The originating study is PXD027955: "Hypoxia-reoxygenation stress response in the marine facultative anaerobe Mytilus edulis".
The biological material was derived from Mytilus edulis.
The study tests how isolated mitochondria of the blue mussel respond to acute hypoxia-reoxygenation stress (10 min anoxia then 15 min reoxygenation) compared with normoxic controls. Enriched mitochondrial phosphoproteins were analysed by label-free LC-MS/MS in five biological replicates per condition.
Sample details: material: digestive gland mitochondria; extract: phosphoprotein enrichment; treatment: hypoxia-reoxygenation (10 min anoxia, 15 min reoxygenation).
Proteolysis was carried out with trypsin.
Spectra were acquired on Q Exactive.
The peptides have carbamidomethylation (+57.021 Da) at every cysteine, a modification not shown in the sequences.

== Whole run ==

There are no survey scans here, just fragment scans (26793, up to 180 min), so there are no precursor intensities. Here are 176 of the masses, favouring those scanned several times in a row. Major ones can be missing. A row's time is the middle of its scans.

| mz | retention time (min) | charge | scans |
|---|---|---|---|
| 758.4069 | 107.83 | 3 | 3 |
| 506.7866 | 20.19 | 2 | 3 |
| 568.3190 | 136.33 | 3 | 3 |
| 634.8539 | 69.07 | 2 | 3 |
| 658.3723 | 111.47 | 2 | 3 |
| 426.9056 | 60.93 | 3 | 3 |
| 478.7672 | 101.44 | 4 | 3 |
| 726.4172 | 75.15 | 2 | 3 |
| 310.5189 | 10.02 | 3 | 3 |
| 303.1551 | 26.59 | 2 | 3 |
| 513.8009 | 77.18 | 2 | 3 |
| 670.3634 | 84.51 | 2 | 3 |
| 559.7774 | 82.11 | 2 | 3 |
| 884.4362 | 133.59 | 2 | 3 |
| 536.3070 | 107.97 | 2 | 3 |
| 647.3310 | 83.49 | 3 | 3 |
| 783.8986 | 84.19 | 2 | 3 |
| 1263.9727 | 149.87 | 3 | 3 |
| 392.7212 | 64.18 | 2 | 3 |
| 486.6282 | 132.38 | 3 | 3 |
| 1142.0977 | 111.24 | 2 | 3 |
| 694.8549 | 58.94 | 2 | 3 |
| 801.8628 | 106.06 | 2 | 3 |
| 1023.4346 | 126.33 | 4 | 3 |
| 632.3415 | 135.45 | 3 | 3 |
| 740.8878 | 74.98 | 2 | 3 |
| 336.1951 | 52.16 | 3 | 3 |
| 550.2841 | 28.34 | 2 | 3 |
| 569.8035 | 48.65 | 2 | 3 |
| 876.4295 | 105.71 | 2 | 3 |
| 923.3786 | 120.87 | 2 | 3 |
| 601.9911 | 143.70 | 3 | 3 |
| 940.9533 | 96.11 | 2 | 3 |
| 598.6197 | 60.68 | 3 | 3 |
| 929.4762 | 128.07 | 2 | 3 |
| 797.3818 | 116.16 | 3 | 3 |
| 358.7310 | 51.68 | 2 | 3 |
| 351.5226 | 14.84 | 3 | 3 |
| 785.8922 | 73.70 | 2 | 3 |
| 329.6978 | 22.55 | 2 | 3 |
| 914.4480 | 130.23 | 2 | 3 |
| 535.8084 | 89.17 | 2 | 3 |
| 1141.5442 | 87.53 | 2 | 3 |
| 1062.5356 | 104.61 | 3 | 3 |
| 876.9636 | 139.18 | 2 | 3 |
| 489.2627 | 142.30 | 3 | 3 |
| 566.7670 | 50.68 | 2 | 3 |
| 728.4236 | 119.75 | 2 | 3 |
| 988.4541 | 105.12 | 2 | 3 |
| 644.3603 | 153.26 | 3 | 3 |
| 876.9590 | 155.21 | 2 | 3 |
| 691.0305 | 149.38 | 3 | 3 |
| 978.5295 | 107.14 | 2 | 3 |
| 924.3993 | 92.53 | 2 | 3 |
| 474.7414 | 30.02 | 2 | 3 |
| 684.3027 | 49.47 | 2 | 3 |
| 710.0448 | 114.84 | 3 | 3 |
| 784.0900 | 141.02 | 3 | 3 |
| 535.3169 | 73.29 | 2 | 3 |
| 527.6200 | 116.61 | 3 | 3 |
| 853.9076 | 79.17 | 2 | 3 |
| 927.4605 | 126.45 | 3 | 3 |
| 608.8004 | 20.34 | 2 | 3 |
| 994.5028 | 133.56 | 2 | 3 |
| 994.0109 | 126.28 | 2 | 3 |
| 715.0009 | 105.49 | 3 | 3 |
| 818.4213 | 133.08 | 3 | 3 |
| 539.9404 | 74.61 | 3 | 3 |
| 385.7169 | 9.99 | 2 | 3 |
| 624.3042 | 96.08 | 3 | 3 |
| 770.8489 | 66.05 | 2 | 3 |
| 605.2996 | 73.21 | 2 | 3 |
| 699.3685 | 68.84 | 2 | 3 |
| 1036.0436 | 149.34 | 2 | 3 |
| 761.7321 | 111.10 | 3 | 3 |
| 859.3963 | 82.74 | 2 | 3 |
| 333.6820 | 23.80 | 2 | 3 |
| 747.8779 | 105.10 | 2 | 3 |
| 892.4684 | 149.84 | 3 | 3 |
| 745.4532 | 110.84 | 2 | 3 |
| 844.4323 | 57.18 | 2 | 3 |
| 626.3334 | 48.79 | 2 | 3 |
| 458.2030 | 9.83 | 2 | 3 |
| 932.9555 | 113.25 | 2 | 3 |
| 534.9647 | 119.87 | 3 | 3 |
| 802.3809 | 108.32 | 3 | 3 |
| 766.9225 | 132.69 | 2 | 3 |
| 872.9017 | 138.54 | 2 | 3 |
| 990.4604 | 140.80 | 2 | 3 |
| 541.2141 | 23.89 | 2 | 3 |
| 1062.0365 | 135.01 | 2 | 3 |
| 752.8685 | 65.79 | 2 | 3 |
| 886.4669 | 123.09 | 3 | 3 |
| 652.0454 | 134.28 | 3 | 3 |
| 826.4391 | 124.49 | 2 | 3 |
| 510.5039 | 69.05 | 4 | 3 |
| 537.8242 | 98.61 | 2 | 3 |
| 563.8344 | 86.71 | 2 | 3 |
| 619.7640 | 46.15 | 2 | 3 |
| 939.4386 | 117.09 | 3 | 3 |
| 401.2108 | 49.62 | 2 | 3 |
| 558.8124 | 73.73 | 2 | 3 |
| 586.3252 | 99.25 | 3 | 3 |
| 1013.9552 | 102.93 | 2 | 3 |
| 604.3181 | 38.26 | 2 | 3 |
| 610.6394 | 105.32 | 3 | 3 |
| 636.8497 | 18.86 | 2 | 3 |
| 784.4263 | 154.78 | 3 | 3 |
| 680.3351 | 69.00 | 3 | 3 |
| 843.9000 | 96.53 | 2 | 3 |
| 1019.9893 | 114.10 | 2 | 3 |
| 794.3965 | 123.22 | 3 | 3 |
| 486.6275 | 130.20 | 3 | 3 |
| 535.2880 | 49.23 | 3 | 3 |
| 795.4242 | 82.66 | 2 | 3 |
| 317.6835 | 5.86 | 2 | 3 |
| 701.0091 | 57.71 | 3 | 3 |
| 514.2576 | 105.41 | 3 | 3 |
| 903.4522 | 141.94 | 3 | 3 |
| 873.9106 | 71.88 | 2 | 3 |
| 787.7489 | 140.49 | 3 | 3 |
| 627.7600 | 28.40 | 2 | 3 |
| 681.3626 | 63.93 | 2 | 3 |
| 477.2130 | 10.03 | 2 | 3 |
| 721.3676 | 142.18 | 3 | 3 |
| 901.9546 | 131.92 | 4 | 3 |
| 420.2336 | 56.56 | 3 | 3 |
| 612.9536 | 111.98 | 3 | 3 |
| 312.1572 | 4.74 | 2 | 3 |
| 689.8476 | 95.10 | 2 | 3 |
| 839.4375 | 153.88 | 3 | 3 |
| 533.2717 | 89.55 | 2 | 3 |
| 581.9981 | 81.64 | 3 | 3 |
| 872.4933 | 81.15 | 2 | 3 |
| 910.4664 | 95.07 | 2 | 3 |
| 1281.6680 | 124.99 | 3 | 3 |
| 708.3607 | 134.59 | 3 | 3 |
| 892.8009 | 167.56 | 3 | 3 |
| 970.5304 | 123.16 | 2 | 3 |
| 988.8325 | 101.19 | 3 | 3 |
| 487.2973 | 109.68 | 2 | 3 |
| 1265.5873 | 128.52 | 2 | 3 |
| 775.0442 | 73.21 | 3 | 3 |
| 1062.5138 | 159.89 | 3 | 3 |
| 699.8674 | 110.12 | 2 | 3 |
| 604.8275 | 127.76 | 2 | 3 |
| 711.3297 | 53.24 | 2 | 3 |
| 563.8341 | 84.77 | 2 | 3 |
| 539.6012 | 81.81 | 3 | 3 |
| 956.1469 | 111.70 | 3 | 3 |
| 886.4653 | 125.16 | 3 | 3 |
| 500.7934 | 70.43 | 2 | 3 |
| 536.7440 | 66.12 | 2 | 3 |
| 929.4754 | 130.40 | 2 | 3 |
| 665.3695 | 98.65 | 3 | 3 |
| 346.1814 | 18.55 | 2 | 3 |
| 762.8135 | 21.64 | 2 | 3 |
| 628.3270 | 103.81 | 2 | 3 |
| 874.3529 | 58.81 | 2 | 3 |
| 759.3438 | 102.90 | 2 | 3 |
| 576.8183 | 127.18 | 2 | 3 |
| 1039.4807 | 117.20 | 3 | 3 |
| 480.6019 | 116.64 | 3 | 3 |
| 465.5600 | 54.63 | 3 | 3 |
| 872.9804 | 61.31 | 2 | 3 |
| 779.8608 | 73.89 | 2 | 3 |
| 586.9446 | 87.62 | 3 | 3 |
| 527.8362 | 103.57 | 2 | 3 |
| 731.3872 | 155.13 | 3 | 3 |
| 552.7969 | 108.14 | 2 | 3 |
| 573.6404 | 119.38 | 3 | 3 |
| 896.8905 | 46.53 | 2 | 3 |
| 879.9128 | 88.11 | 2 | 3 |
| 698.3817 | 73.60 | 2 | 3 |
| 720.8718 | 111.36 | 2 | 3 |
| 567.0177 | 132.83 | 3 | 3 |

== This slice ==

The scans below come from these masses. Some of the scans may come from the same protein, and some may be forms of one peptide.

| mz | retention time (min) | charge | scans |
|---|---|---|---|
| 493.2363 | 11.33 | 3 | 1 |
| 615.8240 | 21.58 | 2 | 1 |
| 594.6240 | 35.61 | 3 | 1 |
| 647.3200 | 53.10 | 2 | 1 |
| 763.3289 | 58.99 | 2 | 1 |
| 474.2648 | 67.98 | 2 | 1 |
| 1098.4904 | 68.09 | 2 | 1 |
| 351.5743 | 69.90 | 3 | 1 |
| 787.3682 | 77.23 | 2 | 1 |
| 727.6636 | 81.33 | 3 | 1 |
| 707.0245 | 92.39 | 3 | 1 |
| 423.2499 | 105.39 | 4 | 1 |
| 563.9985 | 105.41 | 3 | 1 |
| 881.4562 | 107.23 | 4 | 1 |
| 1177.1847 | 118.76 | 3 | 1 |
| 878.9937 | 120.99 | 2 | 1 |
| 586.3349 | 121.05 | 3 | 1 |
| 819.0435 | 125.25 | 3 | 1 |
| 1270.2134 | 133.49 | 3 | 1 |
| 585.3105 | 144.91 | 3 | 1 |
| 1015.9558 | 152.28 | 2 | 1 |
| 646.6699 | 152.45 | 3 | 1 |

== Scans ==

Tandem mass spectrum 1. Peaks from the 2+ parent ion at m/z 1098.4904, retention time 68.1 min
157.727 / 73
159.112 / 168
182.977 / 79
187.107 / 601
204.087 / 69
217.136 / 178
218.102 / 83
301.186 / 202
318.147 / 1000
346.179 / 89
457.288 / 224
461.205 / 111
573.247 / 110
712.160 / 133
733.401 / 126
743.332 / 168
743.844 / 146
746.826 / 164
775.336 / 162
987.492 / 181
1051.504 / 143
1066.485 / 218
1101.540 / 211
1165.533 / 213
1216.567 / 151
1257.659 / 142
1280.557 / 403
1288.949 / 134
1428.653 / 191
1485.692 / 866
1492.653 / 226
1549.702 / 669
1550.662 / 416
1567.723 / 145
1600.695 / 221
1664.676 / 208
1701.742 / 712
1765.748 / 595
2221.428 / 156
Interpreted peaks: y3 at 301.186 | y4 at 457.288 | y6 at 733.401 | y9 at 1051.504 | y10 at 1165.533 | y11 at 1280.557 | y13 at 1492.653 | y13++ at 746.826 | y14++ at 775.336 | y15 at 1664.676 | y16 at 1765.748 | b2 at 187.107 | b3 at 318.147 | y9-CH4SO at 987.492 | y10-CH4SO at 1101.540 | y11-CH4SO at 1216.567 | y13-CH4SO at 1428.653 | y14-CH4SO++ at 743.332 | y15-CH4SO at 1600.695 | y16-CH4SO at 1701.742 | a2 at 159.112 | precursor-CH4SO++ at 1066.485 | int(MIT) at 346.179 | int(MITD) at 461.205
Putative IDs:
1. SVMITDGPDDNGNM(ox)FERPGK (prob. 99%)
From: CYC1 (MEDL_29731, A0A8S3S9P6)

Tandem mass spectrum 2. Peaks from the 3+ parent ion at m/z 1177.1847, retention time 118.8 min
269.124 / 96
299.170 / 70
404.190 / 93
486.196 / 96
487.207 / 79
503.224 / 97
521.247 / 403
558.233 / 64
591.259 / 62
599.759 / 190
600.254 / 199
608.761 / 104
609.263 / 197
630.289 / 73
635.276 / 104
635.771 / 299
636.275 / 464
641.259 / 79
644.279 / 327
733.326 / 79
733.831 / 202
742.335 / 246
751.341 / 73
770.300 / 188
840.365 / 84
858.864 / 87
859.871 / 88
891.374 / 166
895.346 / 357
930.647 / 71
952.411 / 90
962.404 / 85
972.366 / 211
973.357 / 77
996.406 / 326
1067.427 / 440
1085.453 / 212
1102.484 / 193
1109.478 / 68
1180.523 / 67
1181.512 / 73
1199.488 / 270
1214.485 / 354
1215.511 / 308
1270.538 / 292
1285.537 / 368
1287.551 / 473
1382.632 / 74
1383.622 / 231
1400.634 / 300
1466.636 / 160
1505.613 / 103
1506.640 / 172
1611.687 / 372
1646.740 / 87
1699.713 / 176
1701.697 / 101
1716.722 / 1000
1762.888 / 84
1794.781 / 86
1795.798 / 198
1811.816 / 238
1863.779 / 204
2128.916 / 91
Interpreted peaks: no ion series assigned
Putative IDs: no reliable match

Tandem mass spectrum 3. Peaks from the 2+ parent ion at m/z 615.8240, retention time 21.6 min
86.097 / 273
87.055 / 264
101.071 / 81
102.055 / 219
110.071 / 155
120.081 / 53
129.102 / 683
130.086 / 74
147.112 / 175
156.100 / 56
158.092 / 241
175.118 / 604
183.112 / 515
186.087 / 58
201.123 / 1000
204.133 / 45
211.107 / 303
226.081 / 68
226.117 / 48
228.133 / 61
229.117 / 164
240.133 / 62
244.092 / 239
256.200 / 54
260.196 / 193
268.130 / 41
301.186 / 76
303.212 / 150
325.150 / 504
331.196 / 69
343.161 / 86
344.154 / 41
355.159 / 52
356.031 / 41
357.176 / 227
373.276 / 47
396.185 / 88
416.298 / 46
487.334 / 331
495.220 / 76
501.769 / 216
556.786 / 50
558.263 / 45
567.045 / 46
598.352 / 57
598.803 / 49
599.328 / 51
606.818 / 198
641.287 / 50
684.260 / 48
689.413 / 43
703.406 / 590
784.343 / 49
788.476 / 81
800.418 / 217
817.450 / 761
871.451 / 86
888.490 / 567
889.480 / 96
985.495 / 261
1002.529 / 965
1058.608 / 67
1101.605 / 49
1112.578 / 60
Interpreted peaks: y1 at 175.118 | y2 at 303.212 | y3 at 416.298 | y4 at 487.334 | y6 at 703.406 | y7 at 817.450 | y8 at 888.490 | y9 at 1002.529 | y9++ at 501.769 | y10 at 1101.605 | b2 at 229.117 | b3 at 343.161 | y1-NH3 at 158.092 | y7-NH3 at 800.418 | y8-NH3 at 871.451 | y9-NH3 at 985.495 | b2-H2O at 211.107 | b3-H2O at 325.150 | b4-H2O at 396.185 | a1 at 102.055 | a2 at 201.123 | precursor-H2O++ at 606.818 | int(NA) at 186.087 | imm L/I at 86.097 | imm N at 87.055
Putative IDs:
1. EVNANSEALKR (prob. 99%)
From: a variant or close relative of V-type proton ATPase subunit a (MEDL_43983, A0A8S3TBN6)

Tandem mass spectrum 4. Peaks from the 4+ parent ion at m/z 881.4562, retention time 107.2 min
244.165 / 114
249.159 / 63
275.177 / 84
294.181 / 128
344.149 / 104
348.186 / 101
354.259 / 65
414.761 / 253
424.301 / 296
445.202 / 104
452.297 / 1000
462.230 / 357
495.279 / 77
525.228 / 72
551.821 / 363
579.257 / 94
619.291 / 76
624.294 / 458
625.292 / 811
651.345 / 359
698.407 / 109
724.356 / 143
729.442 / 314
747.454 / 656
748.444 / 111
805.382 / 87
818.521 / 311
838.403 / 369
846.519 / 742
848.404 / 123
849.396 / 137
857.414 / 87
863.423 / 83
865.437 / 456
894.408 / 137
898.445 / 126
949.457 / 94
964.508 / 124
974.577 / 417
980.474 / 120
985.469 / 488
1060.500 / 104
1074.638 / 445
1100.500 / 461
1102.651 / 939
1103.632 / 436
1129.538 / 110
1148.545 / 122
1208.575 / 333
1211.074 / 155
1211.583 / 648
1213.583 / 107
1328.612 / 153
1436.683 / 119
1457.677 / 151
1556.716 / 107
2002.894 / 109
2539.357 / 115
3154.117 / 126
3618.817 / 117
Interpreted peaks: y3 at 348.186 | y4 at 462.230 | y5 at 625.292 | y6 at 724.356 | y7 at 838.403 | y8 at 985.469 | y9 at 1100.500 | y10 at 1213.583 | y11 at 1328.612 | y13 at 1556.716 | y21++ at 1211.074 | b4 at 452.297 | b5++ at 275.177 | b7 at 747.454 | b8 at 846.519 | b9 at 974.577 | b10++ at 551.821 | b13++ at 698.407 | y4-NH3 at 445.202 | b7-H2O at 729.442 | b8-H2O++ at 414.761 | a4 at 424.301 | a8 at 818.521 | int(VPP) at 294.181 | int(PPVSQD) at 624.294 | int(PPTVQQ) at 651.345
Putative IDs:
1. RPVVPPTVQQPPVSQDLQVEDIDFNVYNNSK (prob. 99%)
From: protein-glutamine gamma-glutamyltransferase (MEDL_66631, A0A8S3VN96)

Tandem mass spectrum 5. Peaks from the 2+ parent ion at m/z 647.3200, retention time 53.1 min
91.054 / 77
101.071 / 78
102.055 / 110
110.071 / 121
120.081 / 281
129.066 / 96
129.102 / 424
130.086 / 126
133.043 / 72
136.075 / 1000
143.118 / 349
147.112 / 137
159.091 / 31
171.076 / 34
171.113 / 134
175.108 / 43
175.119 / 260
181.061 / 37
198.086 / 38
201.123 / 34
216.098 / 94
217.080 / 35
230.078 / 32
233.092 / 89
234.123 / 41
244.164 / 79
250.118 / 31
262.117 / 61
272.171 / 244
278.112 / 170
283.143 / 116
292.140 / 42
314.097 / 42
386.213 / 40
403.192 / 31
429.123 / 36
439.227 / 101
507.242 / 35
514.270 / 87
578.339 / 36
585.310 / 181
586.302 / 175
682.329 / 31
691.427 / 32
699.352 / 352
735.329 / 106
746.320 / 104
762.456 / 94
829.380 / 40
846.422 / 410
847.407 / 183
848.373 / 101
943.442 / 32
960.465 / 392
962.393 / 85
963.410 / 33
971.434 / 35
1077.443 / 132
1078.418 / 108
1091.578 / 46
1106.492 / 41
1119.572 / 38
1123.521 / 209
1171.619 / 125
Interpreted peaks: y1 at 175.119 | y2 at 272.171 | y3 at 386.213 | y4 at 514.270 | y5 at 585.310 | y6 at 699.352 | y7 at 846.422 | y8 at 960.465 | y9 at 1123.521 | b2 at 171.113 | y6-NH3 at 682.329 | y8-NH3 at 943.442 | y9-NH3 at 1106.492 | a2 at 143.118 | int(NF-CO) at 234.123 | int(YN-CO) at 250.118 | int(NF) at 262.117 | int(YN) at 278.112 | imm Q at 101.071 | imm F at 120.081 | imm Y at 136.075
Putative IDs:
1. AVYNFNAQNPR (prob. 99%)
From: SORBS1 (MEDL_2437, A0A8S3PW91)

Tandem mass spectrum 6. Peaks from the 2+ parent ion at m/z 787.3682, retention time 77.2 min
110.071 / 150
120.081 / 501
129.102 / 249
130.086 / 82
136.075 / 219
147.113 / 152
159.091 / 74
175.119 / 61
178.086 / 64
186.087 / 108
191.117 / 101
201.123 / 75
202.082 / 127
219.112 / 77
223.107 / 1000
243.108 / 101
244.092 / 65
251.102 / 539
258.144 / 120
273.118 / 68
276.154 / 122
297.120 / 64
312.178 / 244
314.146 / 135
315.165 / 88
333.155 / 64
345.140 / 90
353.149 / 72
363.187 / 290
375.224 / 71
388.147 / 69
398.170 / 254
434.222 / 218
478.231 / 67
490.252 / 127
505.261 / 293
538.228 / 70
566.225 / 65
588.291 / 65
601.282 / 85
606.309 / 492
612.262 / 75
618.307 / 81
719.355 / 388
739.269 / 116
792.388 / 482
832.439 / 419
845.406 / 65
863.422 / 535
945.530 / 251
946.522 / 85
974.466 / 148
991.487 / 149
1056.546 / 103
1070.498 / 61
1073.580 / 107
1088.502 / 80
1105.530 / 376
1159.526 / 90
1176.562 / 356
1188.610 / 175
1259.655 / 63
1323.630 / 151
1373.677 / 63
Interpreted peaks: y1 at 147.113 | y2 at 276.154 | y3 at 363.187 | y4 at 434.222 | y5 at 505.261 | y6 at 606.309 | y7 at 792.388 | y8 at 863.422 | y9 at 991.487 | y10 at 1105.530 | y11 at 1176.562 | y12 at 1323.630 | b2 at 251.102 | b3 at 398.170 | y1-H2O at 129.102 | y1-NH3 at 130.086 | y2-H2O at 258.144 | y8-H2O at 845.406 | y10-NH3 at 1088.502 | y11-NH3 at 1159.526 | b5-NH3 at 566.225 | a2 at 223.107 | int(AN) at 186.087 | int(FA-CO) at 191.117 | int(FA) at 219.112 | int(NQ) at 243.108 | int(ANQ) at 314.146 | int(FAN) at 333.155 | imm F at 120.081 | imm Y at 136.075 | imm W at 159.091
Putative IDs:
1. SYFANQAWTAASEK (prob. 99%)
From: TSPAN13_31 (MEDL_23319, A0A8S3RJ06)

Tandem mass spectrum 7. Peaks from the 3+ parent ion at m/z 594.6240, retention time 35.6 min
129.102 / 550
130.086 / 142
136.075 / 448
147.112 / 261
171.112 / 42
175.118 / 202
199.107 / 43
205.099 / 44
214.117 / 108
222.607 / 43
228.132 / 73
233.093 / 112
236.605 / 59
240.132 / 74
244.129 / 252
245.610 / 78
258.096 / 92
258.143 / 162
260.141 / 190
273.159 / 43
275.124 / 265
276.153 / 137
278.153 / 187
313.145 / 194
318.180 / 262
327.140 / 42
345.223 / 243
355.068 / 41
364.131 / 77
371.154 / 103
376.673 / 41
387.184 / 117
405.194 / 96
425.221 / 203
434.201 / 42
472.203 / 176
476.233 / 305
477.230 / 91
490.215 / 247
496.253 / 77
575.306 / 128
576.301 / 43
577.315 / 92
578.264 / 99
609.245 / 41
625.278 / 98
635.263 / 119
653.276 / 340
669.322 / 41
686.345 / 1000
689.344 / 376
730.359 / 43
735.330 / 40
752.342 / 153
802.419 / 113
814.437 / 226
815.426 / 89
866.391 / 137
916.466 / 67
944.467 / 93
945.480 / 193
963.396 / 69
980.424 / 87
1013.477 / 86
Interpreted peaks: y1 at 147.112 | y2 at 276.153 | y3 at 405.194 | y4 at 476.233 | y5 at 575.306 | y6 at 689.344 | y7 at 802.419 | y8 at 916.466 | b2 at 275.124 | b4 at 490.215 | b4++ at 245.610 | b5 at 653.276 | b5++ at 327.140 | b6 at 752.342 | b6++ at 376.673 | b7 at 866.391 | b8 at 980.424 | y1-H2O at 129.102 | y1-NH3 at 130.086 | y2-H2O at 258.143 | y3-H2O at 387.184 | y9-NH3 at 1013.477 | b3-H2O at 371.154 | b4-H2O at 472.203 | b4-H2O++ at 236.605 | b5-H2O at 635.263 | b6-NH3 at 735.330 | b8-NH3 at 963.396 | a5 at 625.278 | int(VA) at 171.112 | int(VN) at 214.117 | int(NL) at 228.132 | imm Y at 136.075
Putative IDs:
1. HHNTYVNNLNVAEEK (prob. 99%)
From: Superoxide dismutase (MEDL_36808, A0A8S3SYQ3)

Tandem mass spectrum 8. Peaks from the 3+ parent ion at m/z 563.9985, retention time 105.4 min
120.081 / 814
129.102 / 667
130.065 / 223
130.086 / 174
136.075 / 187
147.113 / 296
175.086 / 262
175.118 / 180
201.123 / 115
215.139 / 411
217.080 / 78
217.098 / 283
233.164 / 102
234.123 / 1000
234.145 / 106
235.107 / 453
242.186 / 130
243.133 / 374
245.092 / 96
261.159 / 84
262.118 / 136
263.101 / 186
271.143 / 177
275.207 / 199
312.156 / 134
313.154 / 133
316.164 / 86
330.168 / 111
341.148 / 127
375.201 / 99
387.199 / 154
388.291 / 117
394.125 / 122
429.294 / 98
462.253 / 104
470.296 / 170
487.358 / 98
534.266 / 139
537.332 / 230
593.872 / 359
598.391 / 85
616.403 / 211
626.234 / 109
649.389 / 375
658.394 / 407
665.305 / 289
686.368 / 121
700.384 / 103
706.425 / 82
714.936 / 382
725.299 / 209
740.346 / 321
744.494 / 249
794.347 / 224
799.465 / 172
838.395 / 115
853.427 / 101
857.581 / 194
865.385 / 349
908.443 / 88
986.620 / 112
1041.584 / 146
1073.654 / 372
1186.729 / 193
Interpreted peaks: y1 at 147.113 | y2 at 275.207 | y3 at 388.291 | y4 at 487.358 | y5 at 616.403 | y6 at 744.494 | y7 at 857.581 | y7++ at 429.294 | y8 at 986.620 | y9 at 1073.654 | y9++ at 537.332 | y10 at 1186.729 | y10++ at 593.872 | y11++ at 658.394 | y12++ at 714.936 | b2 at 262.118 | b3 at 375.201 | y1-H2O at 129.102 | y1-NH3 at 130.086 | y5-H2O at 598.391 | y11-H2O++ at 649.389 | y12-NH3++ at 706.425 | b2-NH3 at 245.092 | a2 at 234.123 | int(LS) at 201.123 | int(LE-CO) at 215.139 | int(SE) at 217.080 | int(FL-CO) at 233.164 | int(LK) at 242.186 | int(LE) at 243.133 | int(FL) at 261.159 | int(ELS-H2O) at 312.156 | int(ELS) at 330.168 | int(LKEV) at 470.296 | imm F at 120.081
Putative IDs:
1. NFLELSELKEVLKK (prob. 99%)
From: V-type proton ATPase subunit a (MEDL_43983, A0A8S3TBN6)
Looks chimeric with: DNGMHAVIIYDDLSK/3 at m/z 564.27, with y2 at 234.145 | y4 at 462.253 | b6 at 626.234 | b7 at 725.299 | y6 at 740.346 | y7 at 853.427

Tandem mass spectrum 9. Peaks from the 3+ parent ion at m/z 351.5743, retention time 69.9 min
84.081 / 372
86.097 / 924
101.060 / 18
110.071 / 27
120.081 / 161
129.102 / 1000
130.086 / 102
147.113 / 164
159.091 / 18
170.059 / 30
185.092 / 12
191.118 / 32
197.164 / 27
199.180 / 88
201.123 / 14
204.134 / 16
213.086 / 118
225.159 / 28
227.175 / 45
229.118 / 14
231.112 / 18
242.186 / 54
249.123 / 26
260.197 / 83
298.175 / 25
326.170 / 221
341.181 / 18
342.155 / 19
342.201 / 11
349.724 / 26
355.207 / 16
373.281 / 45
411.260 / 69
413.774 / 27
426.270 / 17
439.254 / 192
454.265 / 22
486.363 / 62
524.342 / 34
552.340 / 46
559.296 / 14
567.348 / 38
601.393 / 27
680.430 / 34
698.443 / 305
Interpreted peaks: y1 at 147.113 | y2 at 260.197 | y3 at 373.281 | y4 at 486.363 | y5 at 601.393 | y6 at 698.443 | y6++ at 349.724 | y7++ at 413.774 | b2 at 227.175 | b5 at 567.348 | b6 at 680.430 | y1-H2O at 129.102 | y1-NH3 at 130.086 | y2-H2O at 242.186 | a2 at 199.180 | int(PD-CO) at 185.092 | int(DI-CO) at 201.123 | int(PD) at 213.086 | int(DI) at 229.118 | int(PDI) at 326.170 | int(KPD) at 341.181 | int(DIL) at 342.201 | int(PDIL) at 439.254 | int(LKPD) at 454.265 | int(PDILI) at 552.340 | imm K-NH3 at 84.081 | imm L/I at 86.097
Putative IDs:
1. LLKPDILIK (prob. 99%)
From: protein-glutamine gamma-glutamyltransferase (MEDL_66631, A0A8S3VN96)

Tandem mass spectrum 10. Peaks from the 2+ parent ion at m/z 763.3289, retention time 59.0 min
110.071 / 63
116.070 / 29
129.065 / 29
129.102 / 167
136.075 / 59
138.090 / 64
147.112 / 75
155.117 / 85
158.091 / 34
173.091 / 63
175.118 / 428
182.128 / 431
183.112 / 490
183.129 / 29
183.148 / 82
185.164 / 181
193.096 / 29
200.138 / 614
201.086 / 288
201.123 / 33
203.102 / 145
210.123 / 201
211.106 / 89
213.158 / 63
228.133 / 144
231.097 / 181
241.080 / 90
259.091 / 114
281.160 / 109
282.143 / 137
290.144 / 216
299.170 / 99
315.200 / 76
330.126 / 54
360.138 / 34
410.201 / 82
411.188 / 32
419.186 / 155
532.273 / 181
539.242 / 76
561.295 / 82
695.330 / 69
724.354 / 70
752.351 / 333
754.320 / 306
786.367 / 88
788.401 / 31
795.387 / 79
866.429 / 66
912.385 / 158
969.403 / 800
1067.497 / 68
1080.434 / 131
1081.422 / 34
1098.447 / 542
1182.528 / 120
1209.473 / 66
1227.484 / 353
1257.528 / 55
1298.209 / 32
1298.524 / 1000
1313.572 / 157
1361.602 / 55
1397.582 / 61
Interpreted peaks: y1 at 175.118 | y2 at 290.144 | y3 at 419.186 | y4 at 532.273 | y5 at 695.330 | y6 at 752.351 | y7 at 912.385 | y8 at 969.403 | y9 at 1098.447 | y10 at 1227.484 | y11 at 1298.524 | y12 at 1397.582 | b2 at 228.133 | b3 at 299.170 | y1-NH3 at 158.091 | y9-H2O at 1080.434 | y9-NH3 at 1081.422 | y10-H2O at 1209.473 | b2-H2O at 210.123 | b2-NH3 at 211.106 | b3-H2O at 281.160 | b3-NH3 at 282.143 | b4-H2O at 410.201 | b4-NH3 at 411.188 | b5-H2O at 539.242 | a2 at 200.138 | precursor-H2O++ at 754.320 | int(AE-CO) at 173.091 | int(AE) at 201.086 | int(EE-CO) at 231.097 | int(EE-H2O) at 241.080 | int(EE) at 259.091 | int(AEE) at 330.126 | imm Y at 136.075
Putative IDs:
1. QVAEEGCGYLEDR (prob. 90%)
From: Glutamine synthetase (MEDL_53446, A0A8S3UFI2)

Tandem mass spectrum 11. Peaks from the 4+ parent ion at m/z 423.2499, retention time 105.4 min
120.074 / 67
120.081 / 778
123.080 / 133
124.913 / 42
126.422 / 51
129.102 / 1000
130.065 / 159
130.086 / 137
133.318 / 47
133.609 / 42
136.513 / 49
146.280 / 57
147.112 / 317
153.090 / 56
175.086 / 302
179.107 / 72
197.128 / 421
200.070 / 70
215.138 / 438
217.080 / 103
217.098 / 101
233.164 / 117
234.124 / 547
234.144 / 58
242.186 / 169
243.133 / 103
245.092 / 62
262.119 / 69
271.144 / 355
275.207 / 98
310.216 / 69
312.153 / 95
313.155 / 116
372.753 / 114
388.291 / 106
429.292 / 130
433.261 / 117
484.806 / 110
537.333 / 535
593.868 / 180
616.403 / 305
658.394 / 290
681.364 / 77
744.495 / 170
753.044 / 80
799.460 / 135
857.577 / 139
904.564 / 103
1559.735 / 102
The same neutral mass as scan 8, at another charge and at about the same time. Shared peaks include that scan's y3, y5, y6, y7, y7++, y9++, y10++ and y11++.
Interpreted peaks: y1 at 147.112 | y2 at 275.207 | y3 at 388.291 | y5 at 616.403 | y6 at 744.495 | y6++ at 372.753 | y7 at 857.577 | y7++ at 429.292 | y9++ at 537.333 | y10++ at 593.868 | y11++ at 658.394 | b2 at 262.119 | y1-H2O at 129.102 | y1-NH3 at 130.086 | y8-H2O++ at 484.806 | b2-NH3 at 245.092 | a2 at 234.124 | int(LE-CO) at 215.138 | int(SE) at 217.080 | int(LK) at 242.186 | int(LE) at 243.133 | imm F at 120.081
Putative IDs:
1. NFLELSELKEVLKK (prob. 99%)
From: V-type proton ATPase subunit a (MEDL_43983, A0A8S3TBN6)

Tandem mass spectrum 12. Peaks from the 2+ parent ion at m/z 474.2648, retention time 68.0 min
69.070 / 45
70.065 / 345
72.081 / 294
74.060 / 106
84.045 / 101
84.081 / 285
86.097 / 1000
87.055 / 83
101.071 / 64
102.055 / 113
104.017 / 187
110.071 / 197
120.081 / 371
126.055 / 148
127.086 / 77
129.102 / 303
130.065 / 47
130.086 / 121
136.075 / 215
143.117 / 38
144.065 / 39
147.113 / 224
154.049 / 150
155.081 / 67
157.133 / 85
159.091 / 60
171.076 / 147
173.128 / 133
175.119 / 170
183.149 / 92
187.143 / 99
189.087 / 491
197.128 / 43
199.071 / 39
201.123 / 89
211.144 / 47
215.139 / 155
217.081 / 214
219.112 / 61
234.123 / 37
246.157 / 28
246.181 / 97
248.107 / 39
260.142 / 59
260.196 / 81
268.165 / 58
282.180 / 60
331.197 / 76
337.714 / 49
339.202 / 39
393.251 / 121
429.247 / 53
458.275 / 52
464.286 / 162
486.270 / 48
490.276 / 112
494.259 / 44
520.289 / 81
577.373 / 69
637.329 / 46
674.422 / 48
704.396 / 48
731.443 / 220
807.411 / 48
Interpreted peaks: y1 at 147.113 | y2 at 246.181 | y3 at 393.251 | y4 at 464.286 | y5 at 577.373 | y6 at 674.422 | y6++ at 337.714 | y7 at 731.443 | b2 at 217.081 | y1-H2O at 129.102 | y1-NH3 at 130.086 | b2-H2O at 199.071 | a2 at 189.087 | int(GP-CO) at 127.086 | int(GP) at 155.081 | int(PI-CO) at 183.149 | int(PI) at 211.144 | int(AF) at 219.112 | int(GPI) at 268.165 | int(PIA) at 282.180 | int(GPIA) at 339.202 | int(PIAF) at 429.247 | imm P at 70.065 | imm V at 72.081 | imm E-H2O at 84.045 | imm K-NH3 at 84.081 | imm L/I at 86.097 | imm E at 102.055 | imm F at 120.081
Putative IDs:
1. SEGPIAFVK (prob. 99%)
From: Exocyst complex component 2 (MEDL_49799, A0A8S3U1K5)

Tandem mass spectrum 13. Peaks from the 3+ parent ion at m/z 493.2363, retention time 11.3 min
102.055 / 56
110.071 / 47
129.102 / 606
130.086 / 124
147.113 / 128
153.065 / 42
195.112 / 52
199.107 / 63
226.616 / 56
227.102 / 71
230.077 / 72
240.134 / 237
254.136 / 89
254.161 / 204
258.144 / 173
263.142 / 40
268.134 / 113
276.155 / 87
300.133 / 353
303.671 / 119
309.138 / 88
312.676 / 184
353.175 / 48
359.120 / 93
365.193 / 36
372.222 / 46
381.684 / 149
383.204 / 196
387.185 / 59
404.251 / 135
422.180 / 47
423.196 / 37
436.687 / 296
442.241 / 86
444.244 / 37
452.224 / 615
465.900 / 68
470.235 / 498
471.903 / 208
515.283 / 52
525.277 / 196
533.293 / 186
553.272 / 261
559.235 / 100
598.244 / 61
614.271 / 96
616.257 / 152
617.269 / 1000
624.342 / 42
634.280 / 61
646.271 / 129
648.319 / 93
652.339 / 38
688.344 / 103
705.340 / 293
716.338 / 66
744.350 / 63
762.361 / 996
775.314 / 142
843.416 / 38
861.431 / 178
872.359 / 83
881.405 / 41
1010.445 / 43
Interpreted peaks: y1 at 147.113 | y2 at 276.155 | y3 at 404.251 | y4 at 533.293 | y5 at 648.319 | y6 at 705.340 | y6++ at 353.175 | y7 at 762.361 | y7++ at 381.684 | y8 at 861.431 | b2 at 254.161 | b3 at 383.204 | b4 at 470.235 | b5 at 617.269 | b5++ at 309.138 | b6 at 716.338 | b7++ at 387.185 | y1-H2O at 129.102 | y1-NH3 at 130.086 | y2-H2O at 258.144 | y4-H2O at 515.283 | y7-H2O at 744.350 | y8-H2O at 843.416 | b3-H2O at 365.193 | b4-H2O at 452.224 | b4-H2O++ at 226.616 | b5-CH4SO at 553.272 | b5-H2O++ at 300.133 | b6-CH4SO at 652.339 | b9-CH4SO at 881.405 | a4 at 442.241 | a6 at 688.344 | precursor-CH4SO+++ at 471.903 | int(PE-CO) at 199.107 | int(PE) at 227.102 | int(GGD) at 230.077 | int(GGDE) at 359.120 | imm E at 102.055
Putative IDs:
1. RPESM(ox)VGGDEKEK (prob. 99%)
From: SEPT2 (MEDL_3135, A0A8S3PX86)

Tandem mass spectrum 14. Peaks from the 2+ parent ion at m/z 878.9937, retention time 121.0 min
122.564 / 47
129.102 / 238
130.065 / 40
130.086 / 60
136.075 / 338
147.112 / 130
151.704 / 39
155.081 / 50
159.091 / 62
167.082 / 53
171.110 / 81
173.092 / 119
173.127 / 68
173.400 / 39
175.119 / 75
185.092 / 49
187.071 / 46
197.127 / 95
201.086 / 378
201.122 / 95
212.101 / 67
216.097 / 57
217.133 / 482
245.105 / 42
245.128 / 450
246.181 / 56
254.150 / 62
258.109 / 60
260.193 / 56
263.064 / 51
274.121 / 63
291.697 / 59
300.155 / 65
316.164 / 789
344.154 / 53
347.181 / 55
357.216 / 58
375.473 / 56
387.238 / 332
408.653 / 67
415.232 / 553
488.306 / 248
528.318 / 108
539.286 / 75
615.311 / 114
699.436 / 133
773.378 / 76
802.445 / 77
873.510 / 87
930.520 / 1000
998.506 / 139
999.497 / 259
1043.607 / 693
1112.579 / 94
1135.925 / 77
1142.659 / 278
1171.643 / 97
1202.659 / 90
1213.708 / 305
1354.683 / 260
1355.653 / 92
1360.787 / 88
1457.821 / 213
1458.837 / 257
Interpreted peaks: y1 at 147.112 | y2 at 246.181 | y4 at 488.306 | y8 at 873.510 | y9 at 930.520 | y10 at 1043.607 | y11 at 1142.659 | y12 at 1213.708 | y13 at 1360.787 | y14 at 1457.821 | b2 at 201.086 | b3 at 300.155 | b6 at 615.311 | y1-H2O at 129.102 | y1-NH3 at 130.086 | y3-H2O at 357.216 | a2 at 173.092 | int(PFA) at 316.164 | int(GANT) at 344.154 | int(AVPF) at 415.232 | int(PFAVI) at 528.318
Putative IDs:
1. EAVPFAVIGANTVIEVK (prob. 99%)
From: SEPT2 (MEDL_3135, A0A8S3PX86)

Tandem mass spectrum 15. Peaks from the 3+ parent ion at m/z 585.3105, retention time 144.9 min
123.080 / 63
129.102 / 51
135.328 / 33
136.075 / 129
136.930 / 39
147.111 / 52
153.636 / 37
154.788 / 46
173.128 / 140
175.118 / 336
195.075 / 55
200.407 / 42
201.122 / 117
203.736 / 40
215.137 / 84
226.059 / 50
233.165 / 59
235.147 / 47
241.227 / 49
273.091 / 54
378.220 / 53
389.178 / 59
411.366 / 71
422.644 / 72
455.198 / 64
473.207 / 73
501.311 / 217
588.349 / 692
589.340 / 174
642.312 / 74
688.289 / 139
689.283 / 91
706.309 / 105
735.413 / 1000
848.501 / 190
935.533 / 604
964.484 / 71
Interpreted peaks: y1 at 175.118 | y4 at 501.311 | y5 at 588.349 | y6 at 735.413 | y7 at 848.501 | y8 at 935.533 | b3 at 389.178 | b6 at 706.309 | b4-NH3 at 473.207 | b6-CH4SO at 642.312 | b6-H2O at 688.289 | b6-NH3 at 689.283 | int(IS-CO) at 173.128 | int(IS) at 201.122 | int(IT) at 215.137
Putative IDs:
1. QM(ox)ITDTISLFSNLVR (prob. 99%)
From: Exocyst complex component 2 (MEDL_49799, A0A8S3U1K5)

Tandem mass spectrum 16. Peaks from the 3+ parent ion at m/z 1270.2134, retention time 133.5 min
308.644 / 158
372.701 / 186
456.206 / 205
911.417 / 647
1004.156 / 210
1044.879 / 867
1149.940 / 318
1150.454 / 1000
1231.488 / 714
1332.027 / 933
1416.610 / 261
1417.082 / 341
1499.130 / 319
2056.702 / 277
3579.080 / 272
Interpreted peaks: y6 at 911.417 | y6++ at 456.206 | y16++ at 1044.879 | y18++ at 1149.940 | y19++ at 1231.488 | y23++ at 1416.610
Putative IDs:
1. VLDQIDEYGISIYPLPDCDSDEDEDYREQCR at M+1 (prob. 55%)
2. anything else (prob. 45%)
From: SEPT2 (MEDL_3135, A0A8S3PX86), if the peptide is right

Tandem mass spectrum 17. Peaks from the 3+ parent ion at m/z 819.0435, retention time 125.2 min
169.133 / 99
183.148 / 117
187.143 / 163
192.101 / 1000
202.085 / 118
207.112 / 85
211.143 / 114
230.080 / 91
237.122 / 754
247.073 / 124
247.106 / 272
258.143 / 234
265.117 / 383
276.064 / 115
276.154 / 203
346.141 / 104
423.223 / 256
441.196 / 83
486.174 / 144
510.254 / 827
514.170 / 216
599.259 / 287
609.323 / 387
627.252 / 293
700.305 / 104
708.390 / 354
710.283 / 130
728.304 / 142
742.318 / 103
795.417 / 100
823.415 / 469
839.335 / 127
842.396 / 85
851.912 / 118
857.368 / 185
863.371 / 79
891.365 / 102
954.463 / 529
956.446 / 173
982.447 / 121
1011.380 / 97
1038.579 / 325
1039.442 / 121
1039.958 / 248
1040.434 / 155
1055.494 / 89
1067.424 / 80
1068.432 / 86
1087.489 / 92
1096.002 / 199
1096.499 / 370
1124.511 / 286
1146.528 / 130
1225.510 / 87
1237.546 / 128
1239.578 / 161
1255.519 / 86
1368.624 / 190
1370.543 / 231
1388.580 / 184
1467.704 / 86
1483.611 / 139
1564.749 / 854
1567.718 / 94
Interpreted peaks: y2 at 276.154 | y3 at 423.223 | y4 at 510.254 | y5 at 609.323 | y6 at 708.390 | y7 at 823.415 | y8 at 954.463 | y11 at 1239.578 | y12 at 1368.624 | y13 at 1467.704 | y14 at 1564.749 | y19++ at 1096.002 | y20++ at 1146.528 | b2 at 265.117 | b7 at 891.365 | b9 at 1087.489 | b12 at 1388.580 | y2-H2O at 258.143 | y15-H2O++ at 842.396 | b2-H2O at 247.106 | b13-H2O++ at 742.318 | a2 at 237.122 | a7 at 863.371 | int(MD) at 247.073 | int(DC) at 276.064 | int(MDV) at 346.141 | int(PVED) at 441.196 | int(DCTH) at 514.170 | y19++ isotope at 1096.499
Putative IDs:
1. YTIDCTHPVEDGIMDVVSFEK (prob. 99%)
From: Large ribosomal subunit protein eL22 (MEDL_2875, A0A8S3PTP6)

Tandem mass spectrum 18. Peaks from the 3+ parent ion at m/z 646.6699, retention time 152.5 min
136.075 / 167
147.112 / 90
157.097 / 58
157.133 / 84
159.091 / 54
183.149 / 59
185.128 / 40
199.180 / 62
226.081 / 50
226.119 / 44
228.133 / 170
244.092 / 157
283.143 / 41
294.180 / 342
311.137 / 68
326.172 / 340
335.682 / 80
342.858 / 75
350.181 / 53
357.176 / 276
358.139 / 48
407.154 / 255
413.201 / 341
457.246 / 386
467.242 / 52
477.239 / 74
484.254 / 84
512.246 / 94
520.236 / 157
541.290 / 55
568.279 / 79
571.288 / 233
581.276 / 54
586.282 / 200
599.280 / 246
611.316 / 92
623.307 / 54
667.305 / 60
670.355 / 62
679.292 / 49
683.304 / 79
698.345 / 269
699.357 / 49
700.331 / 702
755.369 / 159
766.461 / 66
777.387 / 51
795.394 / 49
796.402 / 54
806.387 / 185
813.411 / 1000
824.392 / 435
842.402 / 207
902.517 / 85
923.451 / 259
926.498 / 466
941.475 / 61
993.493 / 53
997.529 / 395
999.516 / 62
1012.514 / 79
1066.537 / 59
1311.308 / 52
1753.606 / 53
Interpreted peaks: y1 at 147.112 | y2 at 294.180 | y3 at 457.246 | y4 at 586.282 | y5 at 700.331 | y6 at 813.411 | y7 at 926.498 | y8 at 997.529 | y12++ at 670.355 | b4 at 413.201 | b5 at 599.280 | b6 at 698.345 | b7 at 755.369 | b8 at 842.402 | b9 at 941.475 | b10 at 1012.514 | y4-H2O at 568.279 | y5-NH3 at 683.304 | y6-H2O at 795.394 | b5-H2O at 581.276 | b8-H2O at 824.392 | b9-H2O at 923.451 | a2 at 157.097 | a5 at 571.288 | int(AI-CO) at 157.133 | int(AI) at 185.128 | int(NE-H2O) at 226.081 | int(LN) at 228.133 | int(NE) at 244.092 | int(YF-CO) at 283.143 | int(YF) at 311.137 | int(PLD) at 326.172 | int(LNE) at 357.176 | int(NEY) at 407.154 | int(PLDW) at 512.246 | int(LNEY) at 520.236 | int(PLDWV) at 611.316 | imm Y at 136.075 | imm W at 159.091
Putative IDs:
1. SPLDWVGSVAILNEYFK (prob. 99%)
From: protein-glutamine gamma-glutamyltransferase (MEDL_66631, A0A8S3VN96)

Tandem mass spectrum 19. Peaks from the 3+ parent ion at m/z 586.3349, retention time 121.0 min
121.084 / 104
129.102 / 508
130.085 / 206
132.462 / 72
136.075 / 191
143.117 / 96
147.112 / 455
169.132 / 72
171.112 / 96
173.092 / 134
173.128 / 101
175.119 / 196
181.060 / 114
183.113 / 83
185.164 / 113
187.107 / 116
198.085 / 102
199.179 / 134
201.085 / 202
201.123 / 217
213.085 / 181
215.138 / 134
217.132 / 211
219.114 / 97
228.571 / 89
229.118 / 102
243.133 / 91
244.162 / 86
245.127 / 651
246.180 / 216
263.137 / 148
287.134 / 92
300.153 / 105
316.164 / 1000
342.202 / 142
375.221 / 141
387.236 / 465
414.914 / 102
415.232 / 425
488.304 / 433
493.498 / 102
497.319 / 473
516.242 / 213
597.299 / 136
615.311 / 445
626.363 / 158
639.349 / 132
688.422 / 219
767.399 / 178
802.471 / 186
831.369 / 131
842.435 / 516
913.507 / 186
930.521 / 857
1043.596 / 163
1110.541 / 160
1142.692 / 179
Same neutral mass as scan 14, in a different charge state and at about the same time. The peaks in common include scan 14's b2, b3, b6, y1, y2, y4, y9 and y10.
Interpreted peaks: y1 at 147.112 | y2 at 246.180 | y3 at 375.221 | y4 at 488.304 | y6 at 688.422 | y7 at 802.471 | y9 at 930.521 | y10 at 1043.596 | b2 at 201.085 | b3 at 300.153 | b6 at 615.311 | y1-H2O at 129.102 | y1-NH3 at 130.085 | b6-H2O at 597.299 | a2 at 173.092 | int(ANT) at 287.134 | int(PFA) at 316.164 | int(VIE) at 342.202 | int(AVPF) at 415.232
Putative IDs:
1. EAVPFAVIGANTVIEVK (prob. 99%)
From: SEPT2 (MEDL_3135, A0A8S3PX86)

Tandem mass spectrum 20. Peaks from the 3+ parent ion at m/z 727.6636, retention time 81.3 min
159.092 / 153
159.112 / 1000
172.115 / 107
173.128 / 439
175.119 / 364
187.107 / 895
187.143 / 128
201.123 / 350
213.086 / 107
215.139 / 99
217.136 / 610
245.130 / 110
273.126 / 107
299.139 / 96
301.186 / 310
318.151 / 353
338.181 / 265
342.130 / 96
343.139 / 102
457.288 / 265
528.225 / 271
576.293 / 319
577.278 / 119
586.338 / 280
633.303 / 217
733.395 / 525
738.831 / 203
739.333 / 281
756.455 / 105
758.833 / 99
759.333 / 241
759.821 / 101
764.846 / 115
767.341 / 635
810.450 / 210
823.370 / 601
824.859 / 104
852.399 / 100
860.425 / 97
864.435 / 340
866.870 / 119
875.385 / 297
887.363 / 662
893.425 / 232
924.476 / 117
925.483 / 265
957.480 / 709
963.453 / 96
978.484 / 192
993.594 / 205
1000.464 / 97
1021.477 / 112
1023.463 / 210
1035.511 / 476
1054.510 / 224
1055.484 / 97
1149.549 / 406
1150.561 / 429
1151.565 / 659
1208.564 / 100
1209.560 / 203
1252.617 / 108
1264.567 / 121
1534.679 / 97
Interpreted peaks: y3 at 301.186 | y4 at 457.288 | y5 at 586.338 | y6 at 733.395 | y7 at 864.435 | y8 at 978.484 | y9 at 1035.511 | y10 at 1149.549 | y11 at 1264.567 | y13++ at 738.831 | y14++ at 767.341 | y15++ at 824.859 | y16++ at 875.385 | b2 at 187.107 | b3 at 318.151 | y14-NH3++ at 758.833 | y16-NH3++ at 866.870 | a2 at 159.112 | y13++ isotope at 739.333 | y14-NH3++ isotope at 759.333 | y10 isotope at 1150.561
Putative IDs:
1. SVMITDGPDDNGNMFERPGK at M+1 (prob. 99%)
From: CYC1 (MEDL_29731, A0A8S3S9P6)

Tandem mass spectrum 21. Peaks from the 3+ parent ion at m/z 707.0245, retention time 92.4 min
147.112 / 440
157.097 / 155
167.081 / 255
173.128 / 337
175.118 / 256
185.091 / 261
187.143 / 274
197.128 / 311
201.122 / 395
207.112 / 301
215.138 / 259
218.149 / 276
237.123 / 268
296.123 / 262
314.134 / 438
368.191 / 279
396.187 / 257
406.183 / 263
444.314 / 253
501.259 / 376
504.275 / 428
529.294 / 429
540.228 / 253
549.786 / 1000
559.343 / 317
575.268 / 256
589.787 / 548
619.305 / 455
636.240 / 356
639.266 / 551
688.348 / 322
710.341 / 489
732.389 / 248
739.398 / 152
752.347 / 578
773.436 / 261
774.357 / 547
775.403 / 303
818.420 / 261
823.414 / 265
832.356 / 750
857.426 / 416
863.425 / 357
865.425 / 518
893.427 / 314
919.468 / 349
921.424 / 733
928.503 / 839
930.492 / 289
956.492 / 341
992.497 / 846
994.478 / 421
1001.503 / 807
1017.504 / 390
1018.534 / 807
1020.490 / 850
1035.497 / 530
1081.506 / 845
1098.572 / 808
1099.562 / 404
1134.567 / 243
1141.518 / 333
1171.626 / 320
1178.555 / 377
Interpreted peaks: y1 at 147.112 | y5 at 559.343 | y9 at 1001.503 | y9++ at 501.259 | y10 at 1098.572 | y10++ at 549.786 | b6 at 774.357 | b7 at 921.424 | b8 at 1020.490 | b7-CH4SO at 857.426 | b8-CH4SO at 956.492 | a7 at 893.427 | a8 at 992.497 | int(PES-H2O) at 296.123 | int(PES) at 314.134 | int(PPESE) at 540.228
Putative IDs:
1. M(ox)FPRPEFVPPESEVALEK at M+1 (prob. 85%)
2. anything else (prob. 15%)
From: Uncharacterized protein (MEDL_10702, A0A8S3QME6)

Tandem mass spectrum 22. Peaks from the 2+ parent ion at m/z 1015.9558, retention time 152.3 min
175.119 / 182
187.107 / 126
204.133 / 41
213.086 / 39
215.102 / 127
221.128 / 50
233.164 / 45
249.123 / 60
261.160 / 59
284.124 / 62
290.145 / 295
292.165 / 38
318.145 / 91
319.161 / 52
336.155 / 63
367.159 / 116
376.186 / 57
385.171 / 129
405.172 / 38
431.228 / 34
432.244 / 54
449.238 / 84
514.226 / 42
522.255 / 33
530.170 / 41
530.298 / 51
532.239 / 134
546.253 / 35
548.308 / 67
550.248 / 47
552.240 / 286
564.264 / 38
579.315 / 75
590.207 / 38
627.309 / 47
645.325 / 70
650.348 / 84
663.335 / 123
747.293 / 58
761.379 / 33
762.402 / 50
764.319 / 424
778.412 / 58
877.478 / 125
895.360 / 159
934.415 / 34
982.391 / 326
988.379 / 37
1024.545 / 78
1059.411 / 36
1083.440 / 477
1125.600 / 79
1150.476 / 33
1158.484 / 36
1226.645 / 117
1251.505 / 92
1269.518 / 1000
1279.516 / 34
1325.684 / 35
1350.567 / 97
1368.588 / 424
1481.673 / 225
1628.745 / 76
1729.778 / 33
Interpreted peaks: y1 at 175.119 | y2 at 290.145 | y3 at 405.172 | y4 at 552.240 | y6 at 764.319 | y7 at 895.360 | y8 at 982.391 | y9 at 1083.440 | y10 at 1269.518 | y11 at 1368.588 | y12 at 1481.673 | y13 at 1628.745 | y14 at 1729.778 | b2 at 215.102 | b5 at 550.248 | b6 at 663.335 | b7 at 762.402 | y6-NH3 at 747.293 | y10-H2O at 1251.505 | y11-H2O at 1350.567 | b3-H2O at 284.124 | b4-H2O at 385.171 | b5-H2O at 532.239 | b6-H2O at 645.325 | a2 at 187.107 | a5 at 522.255 | int(PD) at 213.086 | int(TF-CO) at 221.128 | int(FL-CO) at 233.164 | int(TF) at 249.123 | int(FL) at 261.160 | int(STF-H2O) at 318.145 | int(STF) at 336.155 | int(STFL) at 449.238 | int(PDFDD) at 590.207
Putative IDs:
1. DVSTFLVWTSMPDFDDR (prob. 90%)
From: CYC1 (MEDL_29731, A0A8S3S9P6)

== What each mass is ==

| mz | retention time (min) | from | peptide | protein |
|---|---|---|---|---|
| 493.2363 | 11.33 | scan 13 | RPESM(ox)VGGDEKEK | SEPT2 (A0A8S3PX86) |
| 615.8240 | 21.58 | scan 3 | EVNANSEALKR | a variant or close relative of V-type proton ATPase subunit a (A0A8S3TBN6) |
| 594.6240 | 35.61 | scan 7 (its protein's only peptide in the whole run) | HHNTYVNNLNVAEEK | Superoxide dismutase (A0A8S3SYQ3) (rests on one peptide) |
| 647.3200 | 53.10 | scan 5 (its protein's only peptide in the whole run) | AVYNFNAQNPR | SORBS1 (A0A8S3PW91) (rests on one peptide) |
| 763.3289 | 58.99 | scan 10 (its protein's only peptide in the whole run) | QVAEEGCGYLEDR | Glutamine synthetase (A0A8S3UFI2) (rests on one peptide) |
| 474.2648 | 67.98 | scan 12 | SEGPIAFVK | Exocyst complex component 2 (A0A8S3U1K5) |
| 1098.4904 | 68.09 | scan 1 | SVMITDGPDDNGNM(ox)FERPGK | CYC1 (A0A8S3S9P6) |
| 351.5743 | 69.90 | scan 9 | LLKPDILIK | protein-glutamine gamma-glutamyltransferase (A0A8S3VN96) |
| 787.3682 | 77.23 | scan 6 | SYFANQAWTAASEK | TSPAN13_31 (A0A8S3RJ06) |
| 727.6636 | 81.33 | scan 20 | SVMITDGPDDNGNMFERPGK at M+1 | CYC1 (A0A8S3S9P6) |
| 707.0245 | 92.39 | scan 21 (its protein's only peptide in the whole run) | M(ox)FPRPEFVPPESEVALEK at M+1 | Uncharacterized protein (A0A8S3QME6) (rests on one peptide) |
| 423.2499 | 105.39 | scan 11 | NFLELSELKEVLKK | V-type proton ATPase subunit a (A0A8S3TBN6) |
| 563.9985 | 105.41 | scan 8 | NFLELSELKEVLKK | V-type proton ATPase subunit a (A0A8S3TBN6) |
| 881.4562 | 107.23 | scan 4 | RPVVPPTVQQPPVSQDLQVEDIDFNVYNNSK | protein-glutamine gamma-glutamyltransferase (A0A8S3VN96) |
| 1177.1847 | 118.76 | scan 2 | not assigned | - |
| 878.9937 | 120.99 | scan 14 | EAVPFAVIGANTVIEVK | SEPT2 (A0A8S3PX86) |
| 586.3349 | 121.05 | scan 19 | EAVPFAVIGANTVIEVK | SEPT2 (A0A8S3PX86) |
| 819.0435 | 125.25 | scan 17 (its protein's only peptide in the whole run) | YTIDCTHPVEDGIMDVVSFEK | Large ribosomal subunit protein eL22 (A0A8S3PTP6) (rests on one peptide) |
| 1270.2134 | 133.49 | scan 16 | VLDQIDEYGISIYPLPDCDSDEDEDYREQCR at M+1 (uncertain) | SEPT2 (A0A8S3PX86), if the peptide is right |
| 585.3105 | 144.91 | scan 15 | QM(ox)ITDTISLFSNLVR | Exocyst complex component 2 (A0A8S3U1K5) |
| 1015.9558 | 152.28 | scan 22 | DVSTFLVWTSMPDFDDR | CYC1 (A0A8S3S9P6) |
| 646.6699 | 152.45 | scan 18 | SPLDWVGSVAILNEYFK | protein-glutamine gamma-glutamyltransferase (A0A8S3VN96) |

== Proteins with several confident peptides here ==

- Scans 1, 20 and 22: 2 peptides of CYC1 (MEDL_29731, A0A8S3S9P6). These scans cover residues 131-150 and 249-265 of its 305 residues.
- Scans 3, 8 and 11: 2 peptides of V-type proton ATPase subunit a (MEDL_43983, A0A8S3TBN6) or of its close relatives.
- Scans 4, 9 and 18: 3 peptides of protein-glutamine gamma-glutamyltransferase (MEDL_66631, A0A8S3VN96). These scans cover residues 117-147, 349-365 and 698-706 of its 798 residues.
- Scans 12 and 15: 2 peptides of Exocyst complex component 2 (MEDL_49799, A0A8S3U1K5). These scans cover residues 198-206 and 490-504 of its 919 residues.
- Scans 13, 14 and 19: 2 peptides of SEPT2 (MEDL_3135, A0A8S3PX86). These scans cover residues 492-508 and 555-567 of its 684 residues. Scan 16 may belong here too.